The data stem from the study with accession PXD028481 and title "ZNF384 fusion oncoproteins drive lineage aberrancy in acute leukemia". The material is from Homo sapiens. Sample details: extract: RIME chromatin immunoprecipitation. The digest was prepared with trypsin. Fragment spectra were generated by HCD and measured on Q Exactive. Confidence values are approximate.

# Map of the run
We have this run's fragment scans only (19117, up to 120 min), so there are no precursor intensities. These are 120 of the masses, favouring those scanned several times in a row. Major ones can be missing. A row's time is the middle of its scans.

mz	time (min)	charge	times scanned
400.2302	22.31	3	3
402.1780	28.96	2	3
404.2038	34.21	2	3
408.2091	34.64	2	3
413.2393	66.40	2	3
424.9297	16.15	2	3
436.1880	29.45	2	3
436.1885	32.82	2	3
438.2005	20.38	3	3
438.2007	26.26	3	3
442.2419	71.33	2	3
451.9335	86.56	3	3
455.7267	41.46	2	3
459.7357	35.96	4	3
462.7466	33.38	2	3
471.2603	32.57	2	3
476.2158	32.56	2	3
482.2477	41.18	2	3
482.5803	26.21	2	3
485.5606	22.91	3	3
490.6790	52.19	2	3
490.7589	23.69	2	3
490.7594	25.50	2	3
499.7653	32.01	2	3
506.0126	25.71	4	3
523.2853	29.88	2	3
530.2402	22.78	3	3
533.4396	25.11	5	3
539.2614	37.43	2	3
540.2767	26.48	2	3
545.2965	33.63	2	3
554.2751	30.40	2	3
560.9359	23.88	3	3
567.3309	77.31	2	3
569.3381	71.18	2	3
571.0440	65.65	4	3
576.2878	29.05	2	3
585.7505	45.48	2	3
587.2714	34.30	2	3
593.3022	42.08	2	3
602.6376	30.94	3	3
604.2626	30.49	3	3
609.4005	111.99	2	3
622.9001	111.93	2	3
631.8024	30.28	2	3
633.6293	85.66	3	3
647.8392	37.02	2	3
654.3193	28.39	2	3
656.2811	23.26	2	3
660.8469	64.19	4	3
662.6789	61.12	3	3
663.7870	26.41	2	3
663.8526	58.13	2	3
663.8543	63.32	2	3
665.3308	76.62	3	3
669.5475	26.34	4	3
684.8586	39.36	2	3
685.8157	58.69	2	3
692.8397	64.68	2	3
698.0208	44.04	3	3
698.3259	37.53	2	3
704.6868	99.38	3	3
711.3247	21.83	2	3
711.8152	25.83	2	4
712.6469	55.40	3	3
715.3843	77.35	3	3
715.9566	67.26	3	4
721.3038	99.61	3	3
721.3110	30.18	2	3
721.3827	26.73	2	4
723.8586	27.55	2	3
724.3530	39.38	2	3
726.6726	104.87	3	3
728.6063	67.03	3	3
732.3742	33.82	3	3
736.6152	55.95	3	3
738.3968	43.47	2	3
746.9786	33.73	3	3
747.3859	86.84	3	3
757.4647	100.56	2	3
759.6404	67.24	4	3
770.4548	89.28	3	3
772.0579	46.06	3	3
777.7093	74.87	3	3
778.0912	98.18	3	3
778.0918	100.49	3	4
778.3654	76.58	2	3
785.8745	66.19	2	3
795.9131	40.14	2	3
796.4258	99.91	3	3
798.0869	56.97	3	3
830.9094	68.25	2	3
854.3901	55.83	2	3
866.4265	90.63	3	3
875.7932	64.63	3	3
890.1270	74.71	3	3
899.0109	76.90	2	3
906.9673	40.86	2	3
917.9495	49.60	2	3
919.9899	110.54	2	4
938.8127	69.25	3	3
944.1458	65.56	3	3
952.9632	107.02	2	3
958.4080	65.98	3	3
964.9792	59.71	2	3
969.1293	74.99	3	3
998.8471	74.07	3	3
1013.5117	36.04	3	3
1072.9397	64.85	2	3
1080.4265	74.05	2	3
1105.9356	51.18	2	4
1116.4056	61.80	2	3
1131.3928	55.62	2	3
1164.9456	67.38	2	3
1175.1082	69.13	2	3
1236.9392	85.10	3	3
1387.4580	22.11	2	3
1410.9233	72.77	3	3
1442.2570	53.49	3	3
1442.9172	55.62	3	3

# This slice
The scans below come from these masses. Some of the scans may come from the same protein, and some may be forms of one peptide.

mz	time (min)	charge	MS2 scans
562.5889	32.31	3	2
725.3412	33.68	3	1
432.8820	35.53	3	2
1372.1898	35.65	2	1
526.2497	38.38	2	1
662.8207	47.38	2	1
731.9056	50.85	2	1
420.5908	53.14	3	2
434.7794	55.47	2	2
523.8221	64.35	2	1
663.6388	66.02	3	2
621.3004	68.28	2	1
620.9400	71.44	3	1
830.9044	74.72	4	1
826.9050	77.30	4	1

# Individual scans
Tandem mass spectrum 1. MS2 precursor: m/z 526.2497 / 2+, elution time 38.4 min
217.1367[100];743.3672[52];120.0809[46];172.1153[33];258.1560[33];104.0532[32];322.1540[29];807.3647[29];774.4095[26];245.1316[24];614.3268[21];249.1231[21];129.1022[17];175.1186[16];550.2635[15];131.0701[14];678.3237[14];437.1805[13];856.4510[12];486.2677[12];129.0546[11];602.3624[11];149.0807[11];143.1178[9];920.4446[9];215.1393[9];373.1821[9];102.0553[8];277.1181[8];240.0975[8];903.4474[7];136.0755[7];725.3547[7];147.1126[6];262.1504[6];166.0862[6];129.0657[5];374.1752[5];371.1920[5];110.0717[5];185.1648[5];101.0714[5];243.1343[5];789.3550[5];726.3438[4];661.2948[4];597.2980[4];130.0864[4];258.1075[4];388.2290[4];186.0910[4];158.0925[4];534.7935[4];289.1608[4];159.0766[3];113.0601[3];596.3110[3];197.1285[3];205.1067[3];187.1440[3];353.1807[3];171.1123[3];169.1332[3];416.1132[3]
ID: MLEQLDM[+15.9949]R (0.99)
Protein: Spliceosome RNA helicase DDX39B (DDX39B, Q13838) (or a close relative)
Marked peaks: imm. Q 101.07; imm. E 102.06; imm. M 104.05; y1-NH3+ 158.09; y1+ 175.12; a2+ 217.14; b2+ 245.13; y2-CH4SO+ 258.16; y2+ 322.15; int. LEQ-H2O 353.18; int. LEQ 371.19; y3-CH4SO+ 373.18; b3+ 374.18; y3+ 437.18; y4-CH4SO+ 486.27; y4+ 550.26; y5-CH4SO+ 614.33; y5-NH3+ 661.29; y5+ 678.32; y6-CH4SO+ 743.37; y6-H2O+ 789.36; y6+ 807.36; y7-CH4SO+ 856.45; y7+ 920.44

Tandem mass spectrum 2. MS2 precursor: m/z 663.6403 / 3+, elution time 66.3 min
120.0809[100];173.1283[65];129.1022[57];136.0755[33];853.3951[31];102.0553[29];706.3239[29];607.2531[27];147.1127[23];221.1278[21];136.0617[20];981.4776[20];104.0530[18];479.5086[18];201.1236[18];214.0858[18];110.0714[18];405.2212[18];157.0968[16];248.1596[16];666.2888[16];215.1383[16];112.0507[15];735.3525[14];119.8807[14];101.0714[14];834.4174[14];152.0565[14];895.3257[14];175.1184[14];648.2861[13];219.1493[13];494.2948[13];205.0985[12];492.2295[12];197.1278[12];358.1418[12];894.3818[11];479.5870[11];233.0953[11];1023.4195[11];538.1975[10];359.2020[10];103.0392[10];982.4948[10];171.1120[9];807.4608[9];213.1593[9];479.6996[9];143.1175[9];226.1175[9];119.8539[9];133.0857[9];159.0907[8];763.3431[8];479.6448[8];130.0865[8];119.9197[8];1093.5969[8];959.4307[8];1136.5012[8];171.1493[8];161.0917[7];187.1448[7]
ID: KFM[+15.9949]QDPMEIFVDDETK (0.99)
Protein: Spliceosome RNA helicase DDX39B (DDX39B, Q13838)
Marked peaks: imm. Q 101.07; imm. E 102.06; imm. M 104.05; imm. F 120.08; y1-H2O+ 129.10; y1-NH3+ 130.09; y1+ 147.11; y2+ 248.16; int. PME 358.14; y4+ 492.23; int. FM[+15.9949]QD 538.20; y5+ 607.25; b5-H2O+ 648.29; b5+ 666.29; y6+ 706.32; b6+ 763.34; y7+ 853.40; b7+ 894.38; b8-CH4SO+ 959.43; b8+ 1023.42; b9+ 1136.50

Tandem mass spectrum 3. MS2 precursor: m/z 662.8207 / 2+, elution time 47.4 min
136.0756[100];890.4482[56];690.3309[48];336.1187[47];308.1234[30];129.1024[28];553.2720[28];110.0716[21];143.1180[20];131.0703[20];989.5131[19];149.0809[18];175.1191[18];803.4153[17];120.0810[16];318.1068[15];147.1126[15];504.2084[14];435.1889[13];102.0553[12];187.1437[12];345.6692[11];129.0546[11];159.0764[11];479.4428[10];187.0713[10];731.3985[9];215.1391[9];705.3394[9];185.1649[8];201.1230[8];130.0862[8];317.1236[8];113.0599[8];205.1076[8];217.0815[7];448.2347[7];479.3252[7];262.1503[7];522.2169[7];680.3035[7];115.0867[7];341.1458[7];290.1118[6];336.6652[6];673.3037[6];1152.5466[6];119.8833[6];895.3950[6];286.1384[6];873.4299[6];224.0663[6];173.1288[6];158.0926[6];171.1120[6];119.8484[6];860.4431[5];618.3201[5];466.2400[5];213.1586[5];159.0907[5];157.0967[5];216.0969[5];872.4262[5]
ID: [+27.9949]-GSYVSIHSSGFR (0.90)
Protein: Spliceosome RNA helicase DDX39B (DDX39B, Q13838) (or a close relative)
Marked peaks: imm. H 110.07; imm. F 120.08; imm. Y 136.08; y1-NH3+ 158.09; int. SI-CO 173.13; y1+ 175.12; int. SI 201.12; a3+ 308.12; b3-H2O+ 318.11; b3+ 336.12; y6-H2O++ 336.67; y6++ 345.67; b4+ 435.19; y4-H2O+ 448.23; y4+ 466.24; b5-H2O+ 504.21; b5+ 522.22; y5+ 553.27; y6-NH3+ 673.30; y6+ 690.33; y7+ 803.42; y8+ 890.45; y9+ 989.51

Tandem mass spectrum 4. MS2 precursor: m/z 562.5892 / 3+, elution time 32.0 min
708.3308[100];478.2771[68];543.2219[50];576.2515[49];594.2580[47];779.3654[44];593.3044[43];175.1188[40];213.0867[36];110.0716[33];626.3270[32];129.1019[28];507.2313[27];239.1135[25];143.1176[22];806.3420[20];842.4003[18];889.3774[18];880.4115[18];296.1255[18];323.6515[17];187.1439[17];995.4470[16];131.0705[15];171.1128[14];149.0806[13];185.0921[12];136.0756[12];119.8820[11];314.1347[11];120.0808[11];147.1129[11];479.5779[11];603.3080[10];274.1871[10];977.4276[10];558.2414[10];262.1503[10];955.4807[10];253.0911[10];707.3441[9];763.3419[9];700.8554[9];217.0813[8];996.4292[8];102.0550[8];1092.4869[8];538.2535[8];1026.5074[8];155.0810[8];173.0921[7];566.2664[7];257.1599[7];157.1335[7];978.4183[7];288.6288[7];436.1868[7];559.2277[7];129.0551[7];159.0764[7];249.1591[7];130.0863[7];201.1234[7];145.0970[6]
ID: HTGPNSPDTAN[+0.9840]DGFVR (0.99)
Protein: Heterogeneous nuclear ribonucleoprotein H (HNRNPH1, P31943) (or a close relative)
Marked peaks: imm. H 110.07; imm. F 120.08; int. TA-CO 145.10; int. GP 155.08; int. TG 159.08; int. TA 173.09; y1+ 175.12; int. SP 185.09; int. PD 213.09; int. DT 217.08; b2+ 239.11; y2-NH3+ 257.16; y2+ 274.19; b6-H2O++ 288.63; int. PDT-H2O 296.13; int. PDT 314.13; y4+ 478.28; b5+ 507.23; a6+ 566.27; b6-H2O+ 576.25; y5+ 593.30; b6+ 594.26; y6+ 708.33; y7+ 779.37; b8+ 806.34; y8+ 880.41; b9-H2O+ 889.38; y9-H2O+ 977.43; b10+ 978.42; y9+ 995.45; y10+ 1092.49

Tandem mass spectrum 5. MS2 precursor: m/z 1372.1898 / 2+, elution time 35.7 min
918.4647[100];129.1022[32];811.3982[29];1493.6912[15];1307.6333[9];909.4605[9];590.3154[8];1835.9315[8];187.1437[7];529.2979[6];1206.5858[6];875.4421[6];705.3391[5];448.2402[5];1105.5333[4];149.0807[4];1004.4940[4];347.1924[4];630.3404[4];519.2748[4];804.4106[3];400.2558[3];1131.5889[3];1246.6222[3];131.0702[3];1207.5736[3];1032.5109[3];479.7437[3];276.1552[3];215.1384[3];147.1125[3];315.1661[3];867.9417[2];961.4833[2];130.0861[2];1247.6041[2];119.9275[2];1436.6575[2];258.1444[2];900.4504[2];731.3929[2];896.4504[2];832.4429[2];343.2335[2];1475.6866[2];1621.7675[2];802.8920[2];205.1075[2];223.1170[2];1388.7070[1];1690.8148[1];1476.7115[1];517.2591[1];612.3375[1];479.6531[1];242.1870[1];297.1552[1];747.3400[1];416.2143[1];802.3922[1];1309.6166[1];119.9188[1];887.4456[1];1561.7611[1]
ID: KDLYANNVLSGGTTMYPGIADRMQK (0.60)
Protein: Actin, alpha cardiac muscle 1 (ACTC1, P68032) (or a close relative), if the peptide is right
Marked peaks: y1-H2O+ 129.10; y1-NH3+ 130.09; y1+ 147.11; y2-NH3+ 258.14; int. LSGG 315.17; b8-H2O+ 900.45; b8+ 918.46; y11+ 1309.62

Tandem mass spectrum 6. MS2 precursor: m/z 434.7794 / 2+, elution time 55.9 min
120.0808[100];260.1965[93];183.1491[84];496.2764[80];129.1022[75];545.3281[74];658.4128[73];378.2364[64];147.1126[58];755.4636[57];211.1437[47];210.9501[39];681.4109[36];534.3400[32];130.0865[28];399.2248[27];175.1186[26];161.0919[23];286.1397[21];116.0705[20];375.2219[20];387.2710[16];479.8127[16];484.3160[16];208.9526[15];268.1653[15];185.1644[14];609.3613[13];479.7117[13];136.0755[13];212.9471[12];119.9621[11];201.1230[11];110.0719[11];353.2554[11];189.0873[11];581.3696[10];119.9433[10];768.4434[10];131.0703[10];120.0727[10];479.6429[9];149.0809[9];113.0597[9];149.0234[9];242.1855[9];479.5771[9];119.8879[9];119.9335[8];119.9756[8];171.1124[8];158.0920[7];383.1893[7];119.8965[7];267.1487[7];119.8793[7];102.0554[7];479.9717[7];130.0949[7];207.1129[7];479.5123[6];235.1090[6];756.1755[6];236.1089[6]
ID: IPLGLDLK (0.99)
Protein: SURP and G-patch domain-containing protein 2 (SUGP2, Q8IX01)
Marked peaks: y1-H2O+ 129.10; y1-NH3+ 130.09; y1+ 147.11; int. LG 171.11; a2+ 183.15; b2+ 211.14; y2-H2O+ 242.19; y2+ 260.20; int. PLG 268.17; int. GLD 286.14; y3+ 375.22; y7++ 378.24; int. LGLD 399.22; int. PLGLD 496.28; y5+ 545.33; b6+ 609.36; y6+ 658.41; y7+ 755.46

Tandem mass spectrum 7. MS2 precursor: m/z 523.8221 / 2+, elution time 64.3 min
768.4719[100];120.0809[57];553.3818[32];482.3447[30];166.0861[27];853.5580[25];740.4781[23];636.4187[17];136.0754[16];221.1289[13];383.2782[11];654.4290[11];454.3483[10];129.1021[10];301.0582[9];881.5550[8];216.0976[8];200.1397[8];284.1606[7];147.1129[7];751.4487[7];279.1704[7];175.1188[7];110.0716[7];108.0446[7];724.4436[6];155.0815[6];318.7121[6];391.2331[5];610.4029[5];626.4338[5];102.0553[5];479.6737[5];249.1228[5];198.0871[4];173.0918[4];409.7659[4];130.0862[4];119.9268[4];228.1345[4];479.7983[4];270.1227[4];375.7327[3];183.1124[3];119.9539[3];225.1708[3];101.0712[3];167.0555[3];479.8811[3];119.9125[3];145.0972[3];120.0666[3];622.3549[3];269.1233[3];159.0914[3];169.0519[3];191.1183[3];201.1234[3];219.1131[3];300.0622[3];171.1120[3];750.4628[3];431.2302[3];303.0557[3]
ID: RILVATNLF (0.99)
Protein: Spliceosome RNA helicase DDX39B (DDX39B, Q13838) (or a close relative)
Marked peaks: imm. F 120.08; int. AT-CO 145.10; int. AT-H2O 155.08; y1+ 166.09; int. VA 171.11; int. AT 173.09; int. TN-H2O 198.09; int. NL-CO 200.14; int. TN 216.10; int. NL 228.13; y2+ 279.17; b6-H2O++ 318.71; b7-H2O++ 375.73; b3+ 383.28; a4+ 454.35; b4+ 482.34; b5+ 553.38; a6+ 626.43; b6-H2O+ 636.42; b6+ 654.43; a7+ 740.48; b7-H2O+ 750.46; b7-NH3+ 751.45; b7+ 768.47; a8+ 853.56; b8+ 881.56

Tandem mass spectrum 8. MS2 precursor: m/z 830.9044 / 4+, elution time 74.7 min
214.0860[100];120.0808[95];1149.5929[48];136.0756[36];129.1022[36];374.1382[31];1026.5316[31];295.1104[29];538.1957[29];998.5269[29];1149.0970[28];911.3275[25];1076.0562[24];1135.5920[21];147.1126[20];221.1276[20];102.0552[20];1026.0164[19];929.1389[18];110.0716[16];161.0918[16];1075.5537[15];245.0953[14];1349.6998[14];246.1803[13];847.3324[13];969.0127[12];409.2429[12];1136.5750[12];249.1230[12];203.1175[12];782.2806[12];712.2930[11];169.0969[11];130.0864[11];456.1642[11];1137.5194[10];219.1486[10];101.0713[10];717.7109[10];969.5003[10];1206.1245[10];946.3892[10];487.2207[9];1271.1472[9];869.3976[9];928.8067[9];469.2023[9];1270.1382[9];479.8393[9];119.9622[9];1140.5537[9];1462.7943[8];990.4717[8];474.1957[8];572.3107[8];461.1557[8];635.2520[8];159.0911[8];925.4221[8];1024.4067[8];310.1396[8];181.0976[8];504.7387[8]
ID: FM[+15.9949]QDPM[+15.9949]EIFVDDETKLTLHGLQQYYVK (0.99)
Protein: Spliceosome RNA helicase DDX39B (DDX39B, Q13838)
Marked peaks: imm. Q 101.07; imm. E 102.06; imm. H 110.07; imm. F 120.08; y1-H2O+ 129.10; y1-NH3+ 130.09; imm. Y 136.08; y1+ 147.11; int. PM[+15.9949] 245.10; y2+ 246.18; b2+ 295.11; int. PM[+15.9949]E 374.14; y3+ 409.24; b4-CH4SO+ 474.20; int. PM[+15.9949]EI 487.22; b4+ 538.20; y4+ 572.31; b5+ 635.25; b6+ 782.28; b7+ 911.33; y8+ 998.53; b8+ 1024.41; y17++ 1026.02; y18++ 1075.55; y18++ isotope 1076.06; y9+ 1135.59; y19++ 1149.10; y19++ isotope 1149.59; y21++ 1270.14; y11+ 1349.70; y12+ 1462.79

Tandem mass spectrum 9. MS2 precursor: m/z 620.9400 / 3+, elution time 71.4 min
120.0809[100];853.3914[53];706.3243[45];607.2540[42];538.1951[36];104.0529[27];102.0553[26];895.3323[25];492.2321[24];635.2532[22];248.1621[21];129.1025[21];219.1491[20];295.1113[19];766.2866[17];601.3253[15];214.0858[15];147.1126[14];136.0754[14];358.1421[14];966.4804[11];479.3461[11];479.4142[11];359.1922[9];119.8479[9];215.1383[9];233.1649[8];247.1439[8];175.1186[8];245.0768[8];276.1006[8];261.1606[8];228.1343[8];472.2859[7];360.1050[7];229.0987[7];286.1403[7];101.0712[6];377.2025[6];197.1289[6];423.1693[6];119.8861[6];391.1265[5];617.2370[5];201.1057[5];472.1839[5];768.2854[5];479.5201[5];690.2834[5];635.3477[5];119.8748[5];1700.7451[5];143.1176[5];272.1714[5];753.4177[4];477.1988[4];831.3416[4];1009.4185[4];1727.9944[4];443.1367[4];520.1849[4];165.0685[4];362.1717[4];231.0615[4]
Compared with scan 2, this peptide measures about 128.10 Da lighter. The peaks in common include scan 2's y1+, y2+, y4+, y5+, y6+ and y7+. Shifted by that mass: scan 2's b5+ to 538.20 (b4+ here), b6+ to 635.25 (b5+ here), b7+ to 766.29 (b6+ here), b8+ to 895.33 (b7+ here).
ID: FM[+15.9949]QDPMEIFVDDETK (0.99)
Protein: Spliceosome RNA helicase DDX39B (DDX39B, Q13838)
Marked peaks: imm. Q 101.07; imm. E 102.06; imm. M 104.05; imm. F 120.08; y1-H2O+ 129.10; y1+ 147.11; int. PM-CO 201.11; int. FV-CO 219.15; int. PM 229.10; int. DD 231.06; int. IF-CO 233.16; int. DE 245.08; int. FV 247.14; y2+ 248.16; int. IF 261.16; int. M[+15.9949]Q 276.10; b2+ 295.11; int. PME 358.14; y3-H2O+ 359.19; int. DDE 360.11; int. FVD 362.17; y3+ 377.20; int. M[+15.9949]QD 391.13; b3+ 423.17; int. QDPM 472.18; int. FVDD 477.20; y4+ 492.23; b4-H2O+ 520.18; b4+ 538.20; y5+ 607.25; b5-H2O+ 617.24; b5+ 635.25; y6+ 706.32; b6+ 766.29; y7+ 853.39; b7+ 895.33; y8+ 966.48

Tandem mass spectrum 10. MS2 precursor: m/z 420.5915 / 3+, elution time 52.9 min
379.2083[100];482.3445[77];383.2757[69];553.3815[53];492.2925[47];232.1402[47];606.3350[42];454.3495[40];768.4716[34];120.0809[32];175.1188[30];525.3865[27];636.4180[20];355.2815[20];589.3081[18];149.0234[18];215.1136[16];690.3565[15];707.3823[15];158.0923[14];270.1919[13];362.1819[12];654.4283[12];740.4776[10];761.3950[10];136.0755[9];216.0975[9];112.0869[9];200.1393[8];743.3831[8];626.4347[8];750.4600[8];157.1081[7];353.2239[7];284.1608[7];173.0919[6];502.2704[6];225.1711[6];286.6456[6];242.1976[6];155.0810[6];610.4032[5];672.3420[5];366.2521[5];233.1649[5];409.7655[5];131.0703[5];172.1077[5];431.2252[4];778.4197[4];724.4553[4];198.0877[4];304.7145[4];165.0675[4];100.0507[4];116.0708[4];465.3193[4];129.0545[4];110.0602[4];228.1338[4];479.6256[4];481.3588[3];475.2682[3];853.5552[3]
Compared with scan 7, this peptide measures about 213.12 Da heavier. The peaks in common include that scan's b3+, b4+, b5+, b6+ and b7+. Moved by the same mass: scan 7's y1+ to 379.21 (y3+ here), y2+ to 492.29 (y4+ here).
ID: RILVATNLFGR (0.99)
Protein: Spliceosome RNA helicase DDX39B (DDX39B, Q13838) (or a close relative)
Marked peaks: imm. R-NH3 112.09; imm. F 120.08; int. AT-H2O 155.08; y1-H2O+ 157.11; y1-NH3+ 158.09; int. AT 173.09; y1+ 175.12; int. TN-H2O 198.09; int. NL-CO 200.14; y2-NH3+ 215.11; int. TN 216.10; int. NL 228.13; y2+ 232.14; b4-NH3++ 233.16; a2+ 242.20; b2+ 270.19; a3+ 355.28; y3-NH3+ 362.18; b3-NH3+ 366.25; y3+ 379.21; b3+ 383.28; a4+ 454.35; b4-NH3+ 465.32; y4-NH3+ 475.27; b4+ 482.34; y4+ 492.29; a5+ 525.39; b5+ 553.38; y5-NH3+ 589.31; y5+ 606.34; a6+ 626.43; b6-H2O+ 636.42; b6+ 654.43; y6-NH3+ 690.36; y6+ 707.38; a7+ 740.48; b7-H2O+ 750.46; y7-NH3+ 761.40; b7+ 768.47; y7+ 778.42

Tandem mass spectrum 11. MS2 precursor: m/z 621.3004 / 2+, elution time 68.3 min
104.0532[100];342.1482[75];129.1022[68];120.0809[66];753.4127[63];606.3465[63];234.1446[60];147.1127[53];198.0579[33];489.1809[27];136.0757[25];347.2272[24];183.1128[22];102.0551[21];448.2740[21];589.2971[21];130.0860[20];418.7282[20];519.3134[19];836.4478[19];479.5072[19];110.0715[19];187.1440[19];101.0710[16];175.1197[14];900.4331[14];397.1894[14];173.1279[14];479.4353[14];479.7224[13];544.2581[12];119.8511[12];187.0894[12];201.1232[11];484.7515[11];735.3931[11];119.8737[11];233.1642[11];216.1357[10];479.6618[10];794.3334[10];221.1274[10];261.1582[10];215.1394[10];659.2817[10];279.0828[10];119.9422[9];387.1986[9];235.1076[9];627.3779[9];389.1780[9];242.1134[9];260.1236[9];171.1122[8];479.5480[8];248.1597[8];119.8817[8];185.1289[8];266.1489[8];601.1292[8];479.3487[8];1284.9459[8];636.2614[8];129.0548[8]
ID: [-17.0265]-QVMM[+15.9949]FSATLSK (0.99)
Protein: Spliceosome RNA helicase DDX39B (DDX39B, Q13838)
Marked peaks: imm. Q 101.07; imm. M 104.05; imm. F 120.08; y1-H2O+ 129.10; y1-NH3+ 130.09; y1+ 147.11; int. LS-CO 173.13; a2+ 183.11; int. TL-CO 187.14; int. LS 201.12; int. TL 215.14; y2-H2O+ 216.14; y2+ 234.14; int. FS 235.11; int. SAT-H2O 242.11; int. SAT 260.12; int. MM[+15.9949] 279.08; b3+ 342.15; y3+ 347.23; y4+ 448.27; b4+ 489.18; y5+ 519.31; precursor-CH4SO++ 589.30; y6+ 606.35; b5+ 636.26; b6-CH4SO+ 659.28; y7-H2O+ 735.39; y7+ 753.41; b7+ 794.33; y8-CH4SO+ 836.45; y8+ 900.43

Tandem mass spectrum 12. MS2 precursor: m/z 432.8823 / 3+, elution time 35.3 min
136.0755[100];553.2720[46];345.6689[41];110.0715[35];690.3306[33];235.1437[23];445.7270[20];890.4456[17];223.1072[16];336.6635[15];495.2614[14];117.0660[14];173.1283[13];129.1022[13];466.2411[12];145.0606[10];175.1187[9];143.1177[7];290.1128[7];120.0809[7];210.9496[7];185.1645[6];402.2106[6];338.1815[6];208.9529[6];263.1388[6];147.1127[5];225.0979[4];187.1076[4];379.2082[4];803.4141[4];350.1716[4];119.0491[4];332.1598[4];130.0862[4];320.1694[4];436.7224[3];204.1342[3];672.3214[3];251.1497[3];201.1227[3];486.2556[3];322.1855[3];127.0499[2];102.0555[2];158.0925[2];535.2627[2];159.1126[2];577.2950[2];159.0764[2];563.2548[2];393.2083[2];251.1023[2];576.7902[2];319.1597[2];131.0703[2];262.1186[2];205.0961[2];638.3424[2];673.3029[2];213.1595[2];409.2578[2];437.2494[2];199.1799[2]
Against scan 3, this peptide measures about 28.00 Da lighter. The peaks in common include scan 3's y1+, y4+, y5+, y6+, y6++, y7+ and y8+.
ID: GSYVSIHSSGFR (0.99)
Protein: Spliceosome RNA helicase DDX39B (DDX39B, Q13838) (or a close relative)
Marked peaks: imm. H 110.07; a2+ 117.07; imm. F 120.08; b2-H2O+ 127.05; imm. Y 136.08; b2+ 145.06; y1-NH3+ 158.09; int. VS-CO 159.11; int. SI-CO 173.13; y1+ 175.12; int. VS 187.11; int. SI 201.12; int. GF 205.10; int. SY-CO 223.11; int. HS 225.10; int. YV-CO 235.14; int. SY 251.10; int. IH 251.15; int. YV 263.14; b3-H2O+ 290.11; int. SIH-H2O 320.17; y2+ 322.19; int. SYV-H2O 332.16; y6-H2O++ 336.66; int. SIH 338.18; y6++ 345.67; int. SYV 350.17; y3+ 379.21; y7-H2O++ 393.21; y7++ 402.21; y8-H2O++ 436.72; int. VSIH 437.25; y8++ 445.73; y4+ 466.24; y9-H2O++ 486.26; y9++ 495.26; y5-H2O+ 535.26; y5+ 553.27; y10++ 576.79; y10++ isotope 577.30; y6-H2O+ 672.32; y6-NH3+ 673.30; y6+ 690.33; y7+ 803.41; y8+ 890.45

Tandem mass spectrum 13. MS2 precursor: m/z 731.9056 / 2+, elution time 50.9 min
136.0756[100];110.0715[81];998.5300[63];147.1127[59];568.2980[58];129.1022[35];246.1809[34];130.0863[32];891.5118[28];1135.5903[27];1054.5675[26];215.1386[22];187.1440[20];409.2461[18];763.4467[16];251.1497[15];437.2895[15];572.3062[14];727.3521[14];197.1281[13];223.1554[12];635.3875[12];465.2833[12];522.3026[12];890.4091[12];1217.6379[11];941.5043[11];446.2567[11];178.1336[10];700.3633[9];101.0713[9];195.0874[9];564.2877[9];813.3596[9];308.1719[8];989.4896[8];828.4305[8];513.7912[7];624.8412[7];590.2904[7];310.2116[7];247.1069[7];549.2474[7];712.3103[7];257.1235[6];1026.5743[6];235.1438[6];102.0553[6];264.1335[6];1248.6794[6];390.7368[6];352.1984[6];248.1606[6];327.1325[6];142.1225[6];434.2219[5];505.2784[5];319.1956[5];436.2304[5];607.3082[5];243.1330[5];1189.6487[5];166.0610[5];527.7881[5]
Against scan 8, the neutral mass is about 1857.79 Da lighter. Shared peaks include that scan's y1+, y2+, y3+, y4+, y8+ and y9+.
ID: LTLHGLQQYYVK (0.99)
Protein: Spliceosome RNA helicase DDX39B (DDX39B, Q13838) (or a close relative)
Marked peaks: imm. Q 101.07; imm. H 110.07; y1-H2O+ 129.10; y1-NH3+ 130.09; imm. Y 136.08; y1+ 147.11; a2+ 187.14; int. HG 195.09; b2-H2O+ 197.13; b2+ 215.14; int. LH-CO 223.16; y2+ 246.18; int. LH 251.15; int. QQ 257.12; int. LHG 308.17; b3-H2O+ 310.21; int. YY 327.13; int. TLH 352.20; y3+ 409.25; int. HGLQ 436.23; a4+ 437.29; b8++ 446.26; b4+ 465.28; b5+ 522.30; b9++ 527.79; y9++ 568.30; y4+ 572.31; y10++ 624.84; b6+ 635.39; y5+ 700.36; b7+ 763.45; y6+ 828.43; b8+ 891.51; y7+ 941.50; y8+ 998.53; a9+ 1026.57; b9+ 1054.57; y9+ 1135.59; b10+ 1217.64; y10+ 1248.68

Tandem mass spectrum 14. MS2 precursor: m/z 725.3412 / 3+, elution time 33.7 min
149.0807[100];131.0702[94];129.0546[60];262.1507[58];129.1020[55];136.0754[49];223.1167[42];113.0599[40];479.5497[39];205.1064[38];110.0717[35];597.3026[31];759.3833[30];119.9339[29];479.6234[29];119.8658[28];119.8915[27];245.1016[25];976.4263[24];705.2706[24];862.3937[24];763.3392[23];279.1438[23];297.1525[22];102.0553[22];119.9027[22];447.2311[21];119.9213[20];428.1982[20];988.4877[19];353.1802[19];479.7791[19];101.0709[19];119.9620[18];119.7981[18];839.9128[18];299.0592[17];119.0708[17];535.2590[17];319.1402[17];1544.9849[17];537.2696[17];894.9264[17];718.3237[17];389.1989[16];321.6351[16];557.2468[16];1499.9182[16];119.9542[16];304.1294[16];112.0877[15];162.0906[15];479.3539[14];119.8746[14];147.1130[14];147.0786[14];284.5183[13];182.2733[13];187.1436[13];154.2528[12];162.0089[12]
ID: unassigned

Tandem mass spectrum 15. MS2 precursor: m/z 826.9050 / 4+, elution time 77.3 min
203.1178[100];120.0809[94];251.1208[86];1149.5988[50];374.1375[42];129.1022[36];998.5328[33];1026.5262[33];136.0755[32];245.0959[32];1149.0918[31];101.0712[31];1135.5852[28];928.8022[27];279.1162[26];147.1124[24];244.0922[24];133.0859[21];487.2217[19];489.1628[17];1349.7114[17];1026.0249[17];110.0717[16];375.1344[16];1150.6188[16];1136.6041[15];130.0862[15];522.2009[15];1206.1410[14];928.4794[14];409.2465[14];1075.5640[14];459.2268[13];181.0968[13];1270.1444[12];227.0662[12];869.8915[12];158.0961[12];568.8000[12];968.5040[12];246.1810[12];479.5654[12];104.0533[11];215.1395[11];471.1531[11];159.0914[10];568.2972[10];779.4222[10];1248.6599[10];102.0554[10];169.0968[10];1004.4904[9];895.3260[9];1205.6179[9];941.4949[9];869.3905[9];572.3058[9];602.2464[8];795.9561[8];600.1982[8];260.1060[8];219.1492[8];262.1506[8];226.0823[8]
Relative to scan 8, the neutral mass is about 16.00 Da lighter. Recurring here: that scan's y4+, y8+, y9+, y11+, y17++, y18++, y19++ and y21++. Shifted by that mass: that scan's b2+ to 279.12, b4+ to 522.20, b7+ to 895.33.
ID: FMQDPM[+15.9949]EIFVDDETKLTLHGLQQYYVK (0.99)
Protein: Spliceosome RNA helicase DDX39B (DDX39B, Q13838)
Marked peaks: imm. Q 101.07; imm. E 102.06; imm. M 104.05; imm. H 110.07; imm. F 120.08; y1-H2O+ 129.10; y1-NH3+ 130.09; imm. Y 136.08; y1+ 147.11; int. LT 215.14; int. QD 244.09; int. PM[+15.9949] 245.10; y2+ 246.18; a2+ 251.12; int. MQ 260.11; b2+ 279.12; int. PM[+15.9949]E 374.14; int. MQD 375.13; y3+ 409.25; int. PM[+15.9949]EI 487.22; int. DPM[+15.9949]E 489.16; b4+ 522.20; y9++ 568.30; y9++ isotope 568.80; y4+ 572.31; y13++ 795.96; b7+ 895.33; y23+++ 928.48; y7+ 941.49; y16++ 968.50; y8+ 998.53; y17++ 1026.02; y17++ isotope 1026.53; y18++ 1075.56; y9+ 1135.59; y19++ 1149.09; y19++ isotope 1149.60; y20++ 1205.62; y10+ 1248.66; y21++ 1270.14; y11+ 1349.71

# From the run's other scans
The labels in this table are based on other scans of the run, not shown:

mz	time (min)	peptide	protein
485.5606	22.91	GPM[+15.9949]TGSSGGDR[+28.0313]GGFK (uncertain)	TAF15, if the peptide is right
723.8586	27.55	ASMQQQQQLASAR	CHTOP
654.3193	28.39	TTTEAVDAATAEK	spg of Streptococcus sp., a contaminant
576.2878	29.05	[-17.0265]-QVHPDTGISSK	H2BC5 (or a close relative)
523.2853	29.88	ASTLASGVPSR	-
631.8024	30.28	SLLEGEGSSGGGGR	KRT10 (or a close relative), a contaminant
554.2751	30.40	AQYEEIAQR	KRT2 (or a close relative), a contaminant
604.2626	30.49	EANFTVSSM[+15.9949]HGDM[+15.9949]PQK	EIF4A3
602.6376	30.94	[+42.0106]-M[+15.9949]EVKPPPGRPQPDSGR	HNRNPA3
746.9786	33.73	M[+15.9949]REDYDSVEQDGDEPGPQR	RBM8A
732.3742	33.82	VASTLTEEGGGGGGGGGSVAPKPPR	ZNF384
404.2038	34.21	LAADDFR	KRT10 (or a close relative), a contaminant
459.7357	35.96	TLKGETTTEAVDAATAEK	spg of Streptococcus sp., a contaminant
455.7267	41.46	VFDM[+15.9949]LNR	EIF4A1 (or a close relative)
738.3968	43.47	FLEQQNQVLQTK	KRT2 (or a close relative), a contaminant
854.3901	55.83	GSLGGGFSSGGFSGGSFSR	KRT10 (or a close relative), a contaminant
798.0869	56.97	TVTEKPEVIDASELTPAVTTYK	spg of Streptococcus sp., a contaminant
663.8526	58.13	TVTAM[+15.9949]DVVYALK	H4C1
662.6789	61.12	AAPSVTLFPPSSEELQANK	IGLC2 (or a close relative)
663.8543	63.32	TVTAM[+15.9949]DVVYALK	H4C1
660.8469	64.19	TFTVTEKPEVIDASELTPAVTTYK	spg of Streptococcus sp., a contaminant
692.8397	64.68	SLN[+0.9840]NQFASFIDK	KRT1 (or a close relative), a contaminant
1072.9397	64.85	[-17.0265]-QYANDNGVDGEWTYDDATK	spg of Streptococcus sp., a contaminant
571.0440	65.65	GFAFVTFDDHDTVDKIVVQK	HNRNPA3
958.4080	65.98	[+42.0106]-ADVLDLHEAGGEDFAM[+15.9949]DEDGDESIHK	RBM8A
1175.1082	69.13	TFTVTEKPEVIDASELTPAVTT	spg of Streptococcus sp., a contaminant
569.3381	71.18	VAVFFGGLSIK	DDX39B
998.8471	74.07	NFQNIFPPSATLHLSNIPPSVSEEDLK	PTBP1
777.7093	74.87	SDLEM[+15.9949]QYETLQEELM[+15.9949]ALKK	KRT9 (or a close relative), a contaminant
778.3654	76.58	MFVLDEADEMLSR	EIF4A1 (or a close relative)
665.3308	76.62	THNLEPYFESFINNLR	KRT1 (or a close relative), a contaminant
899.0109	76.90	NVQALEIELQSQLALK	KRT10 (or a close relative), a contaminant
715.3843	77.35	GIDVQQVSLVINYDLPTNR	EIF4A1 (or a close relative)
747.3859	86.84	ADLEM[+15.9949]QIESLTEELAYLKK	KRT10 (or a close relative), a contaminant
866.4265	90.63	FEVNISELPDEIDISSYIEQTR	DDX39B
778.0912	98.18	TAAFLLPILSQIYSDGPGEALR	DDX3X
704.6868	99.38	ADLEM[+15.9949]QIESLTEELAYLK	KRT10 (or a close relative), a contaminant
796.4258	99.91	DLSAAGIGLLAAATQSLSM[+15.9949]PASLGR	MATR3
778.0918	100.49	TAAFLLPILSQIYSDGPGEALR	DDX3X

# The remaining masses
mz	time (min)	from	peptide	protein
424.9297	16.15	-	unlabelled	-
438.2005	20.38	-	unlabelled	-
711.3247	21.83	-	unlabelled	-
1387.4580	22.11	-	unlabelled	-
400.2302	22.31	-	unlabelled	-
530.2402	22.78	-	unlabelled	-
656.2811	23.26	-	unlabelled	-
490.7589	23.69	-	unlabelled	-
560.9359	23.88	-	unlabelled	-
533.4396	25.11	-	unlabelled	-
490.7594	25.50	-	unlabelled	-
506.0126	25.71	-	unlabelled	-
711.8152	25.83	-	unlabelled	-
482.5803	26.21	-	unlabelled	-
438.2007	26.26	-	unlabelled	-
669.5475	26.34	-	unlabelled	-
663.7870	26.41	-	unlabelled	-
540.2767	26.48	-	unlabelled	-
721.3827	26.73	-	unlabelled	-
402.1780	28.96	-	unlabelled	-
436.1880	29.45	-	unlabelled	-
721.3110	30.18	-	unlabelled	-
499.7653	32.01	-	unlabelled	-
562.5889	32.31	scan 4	HTGPNSPDTAN[+0.9840]DGFVR	HNRNPH1 (or a close relative)
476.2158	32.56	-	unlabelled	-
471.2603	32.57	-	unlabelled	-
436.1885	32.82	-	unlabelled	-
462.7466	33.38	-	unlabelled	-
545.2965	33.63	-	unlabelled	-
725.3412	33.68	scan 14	unlabelled	-
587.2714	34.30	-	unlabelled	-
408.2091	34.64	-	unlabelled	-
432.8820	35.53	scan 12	GSYVSIHSSGFR	DDX39B (or a close relative)
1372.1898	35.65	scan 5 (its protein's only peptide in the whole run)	KDLYANNVLSGGTTMYPGIADRMQK (uncertain)	ACTC1 (or a close relative), if the peptide is right (rests on one peptide)
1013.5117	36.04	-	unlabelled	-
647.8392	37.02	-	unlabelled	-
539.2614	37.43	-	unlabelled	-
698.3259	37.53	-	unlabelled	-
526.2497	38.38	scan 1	MLEQLDM[+15.9949]R	DDX39B (or a close relative)
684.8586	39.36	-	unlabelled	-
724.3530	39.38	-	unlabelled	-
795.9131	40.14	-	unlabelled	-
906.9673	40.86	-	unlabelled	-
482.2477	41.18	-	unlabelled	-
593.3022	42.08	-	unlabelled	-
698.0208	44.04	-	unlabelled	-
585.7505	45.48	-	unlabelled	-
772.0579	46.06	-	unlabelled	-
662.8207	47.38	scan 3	[+27.9949]-GSYVSIHSSGFR	DDX39B (or a close relative)
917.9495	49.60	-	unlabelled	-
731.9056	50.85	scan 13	LTLHGLQQYYVK	DDX39B (or a close relative)
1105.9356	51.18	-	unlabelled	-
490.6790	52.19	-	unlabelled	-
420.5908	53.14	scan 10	RILVATNLFGR	DDX39B (or a close relative)
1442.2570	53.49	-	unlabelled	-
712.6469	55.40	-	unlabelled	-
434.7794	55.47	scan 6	IPLGLDLK	SUGP2
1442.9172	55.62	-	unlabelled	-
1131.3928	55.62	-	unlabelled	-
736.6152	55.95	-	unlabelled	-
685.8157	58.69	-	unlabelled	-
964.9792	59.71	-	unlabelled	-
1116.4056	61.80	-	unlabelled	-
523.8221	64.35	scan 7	RILVATNLF	DDX39B (or a close relative)
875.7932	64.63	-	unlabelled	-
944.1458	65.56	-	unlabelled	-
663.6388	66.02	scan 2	KFM[+15.9949]QDPMEIFVDDETK	DDX39B
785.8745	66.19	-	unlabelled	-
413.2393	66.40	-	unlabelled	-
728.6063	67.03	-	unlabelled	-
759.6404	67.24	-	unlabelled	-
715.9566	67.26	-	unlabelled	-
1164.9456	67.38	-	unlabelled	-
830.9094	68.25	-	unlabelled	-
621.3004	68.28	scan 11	[-17.0265]-QVMM[+15.9949]FSATLSK	DDX39B
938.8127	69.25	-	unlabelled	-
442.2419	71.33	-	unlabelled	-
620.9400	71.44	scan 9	FM[+15.9949]QDPMEIFVDDETK	DDX39B
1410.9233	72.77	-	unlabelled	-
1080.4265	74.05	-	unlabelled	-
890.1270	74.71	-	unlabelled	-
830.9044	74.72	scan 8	FM[+15.9949]QDPM[+15.9949]EIFVDDETKLTLHGLQQYYVK	DDX39B
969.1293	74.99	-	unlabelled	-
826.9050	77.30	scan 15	FMQDPM[+15.9949]EIFVDDETKLTLHGLQQYYVK	DDX39B
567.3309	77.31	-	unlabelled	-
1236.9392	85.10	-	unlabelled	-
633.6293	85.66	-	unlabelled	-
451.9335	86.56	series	likely a PEG-type polymer or detergent, in a series 44.026 Da apart in neutral mass	-
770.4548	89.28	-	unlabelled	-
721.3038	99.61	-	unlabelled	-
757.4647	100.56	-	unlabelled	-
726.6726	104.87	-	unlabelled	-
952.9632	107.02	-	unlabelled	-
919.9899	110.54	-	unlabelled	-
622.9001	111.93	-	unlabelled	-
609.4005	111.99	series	likely a PEG-type polymer or detergent, in a series 44.026 Da apart in neutral mass	-

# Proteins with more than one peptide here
- Scans 1, 2, 3, 7, 8, 9, 10, 11, 12, 13 and 15: 9 peptides of Spliceosome RNA helicase DDX39B (DDX39B, Q13838). These scans cover residues 37-48, 201-208, 223-233, 241-268 and 339-349 of its 428 residues. 5 of the peptides could also come from a close relative.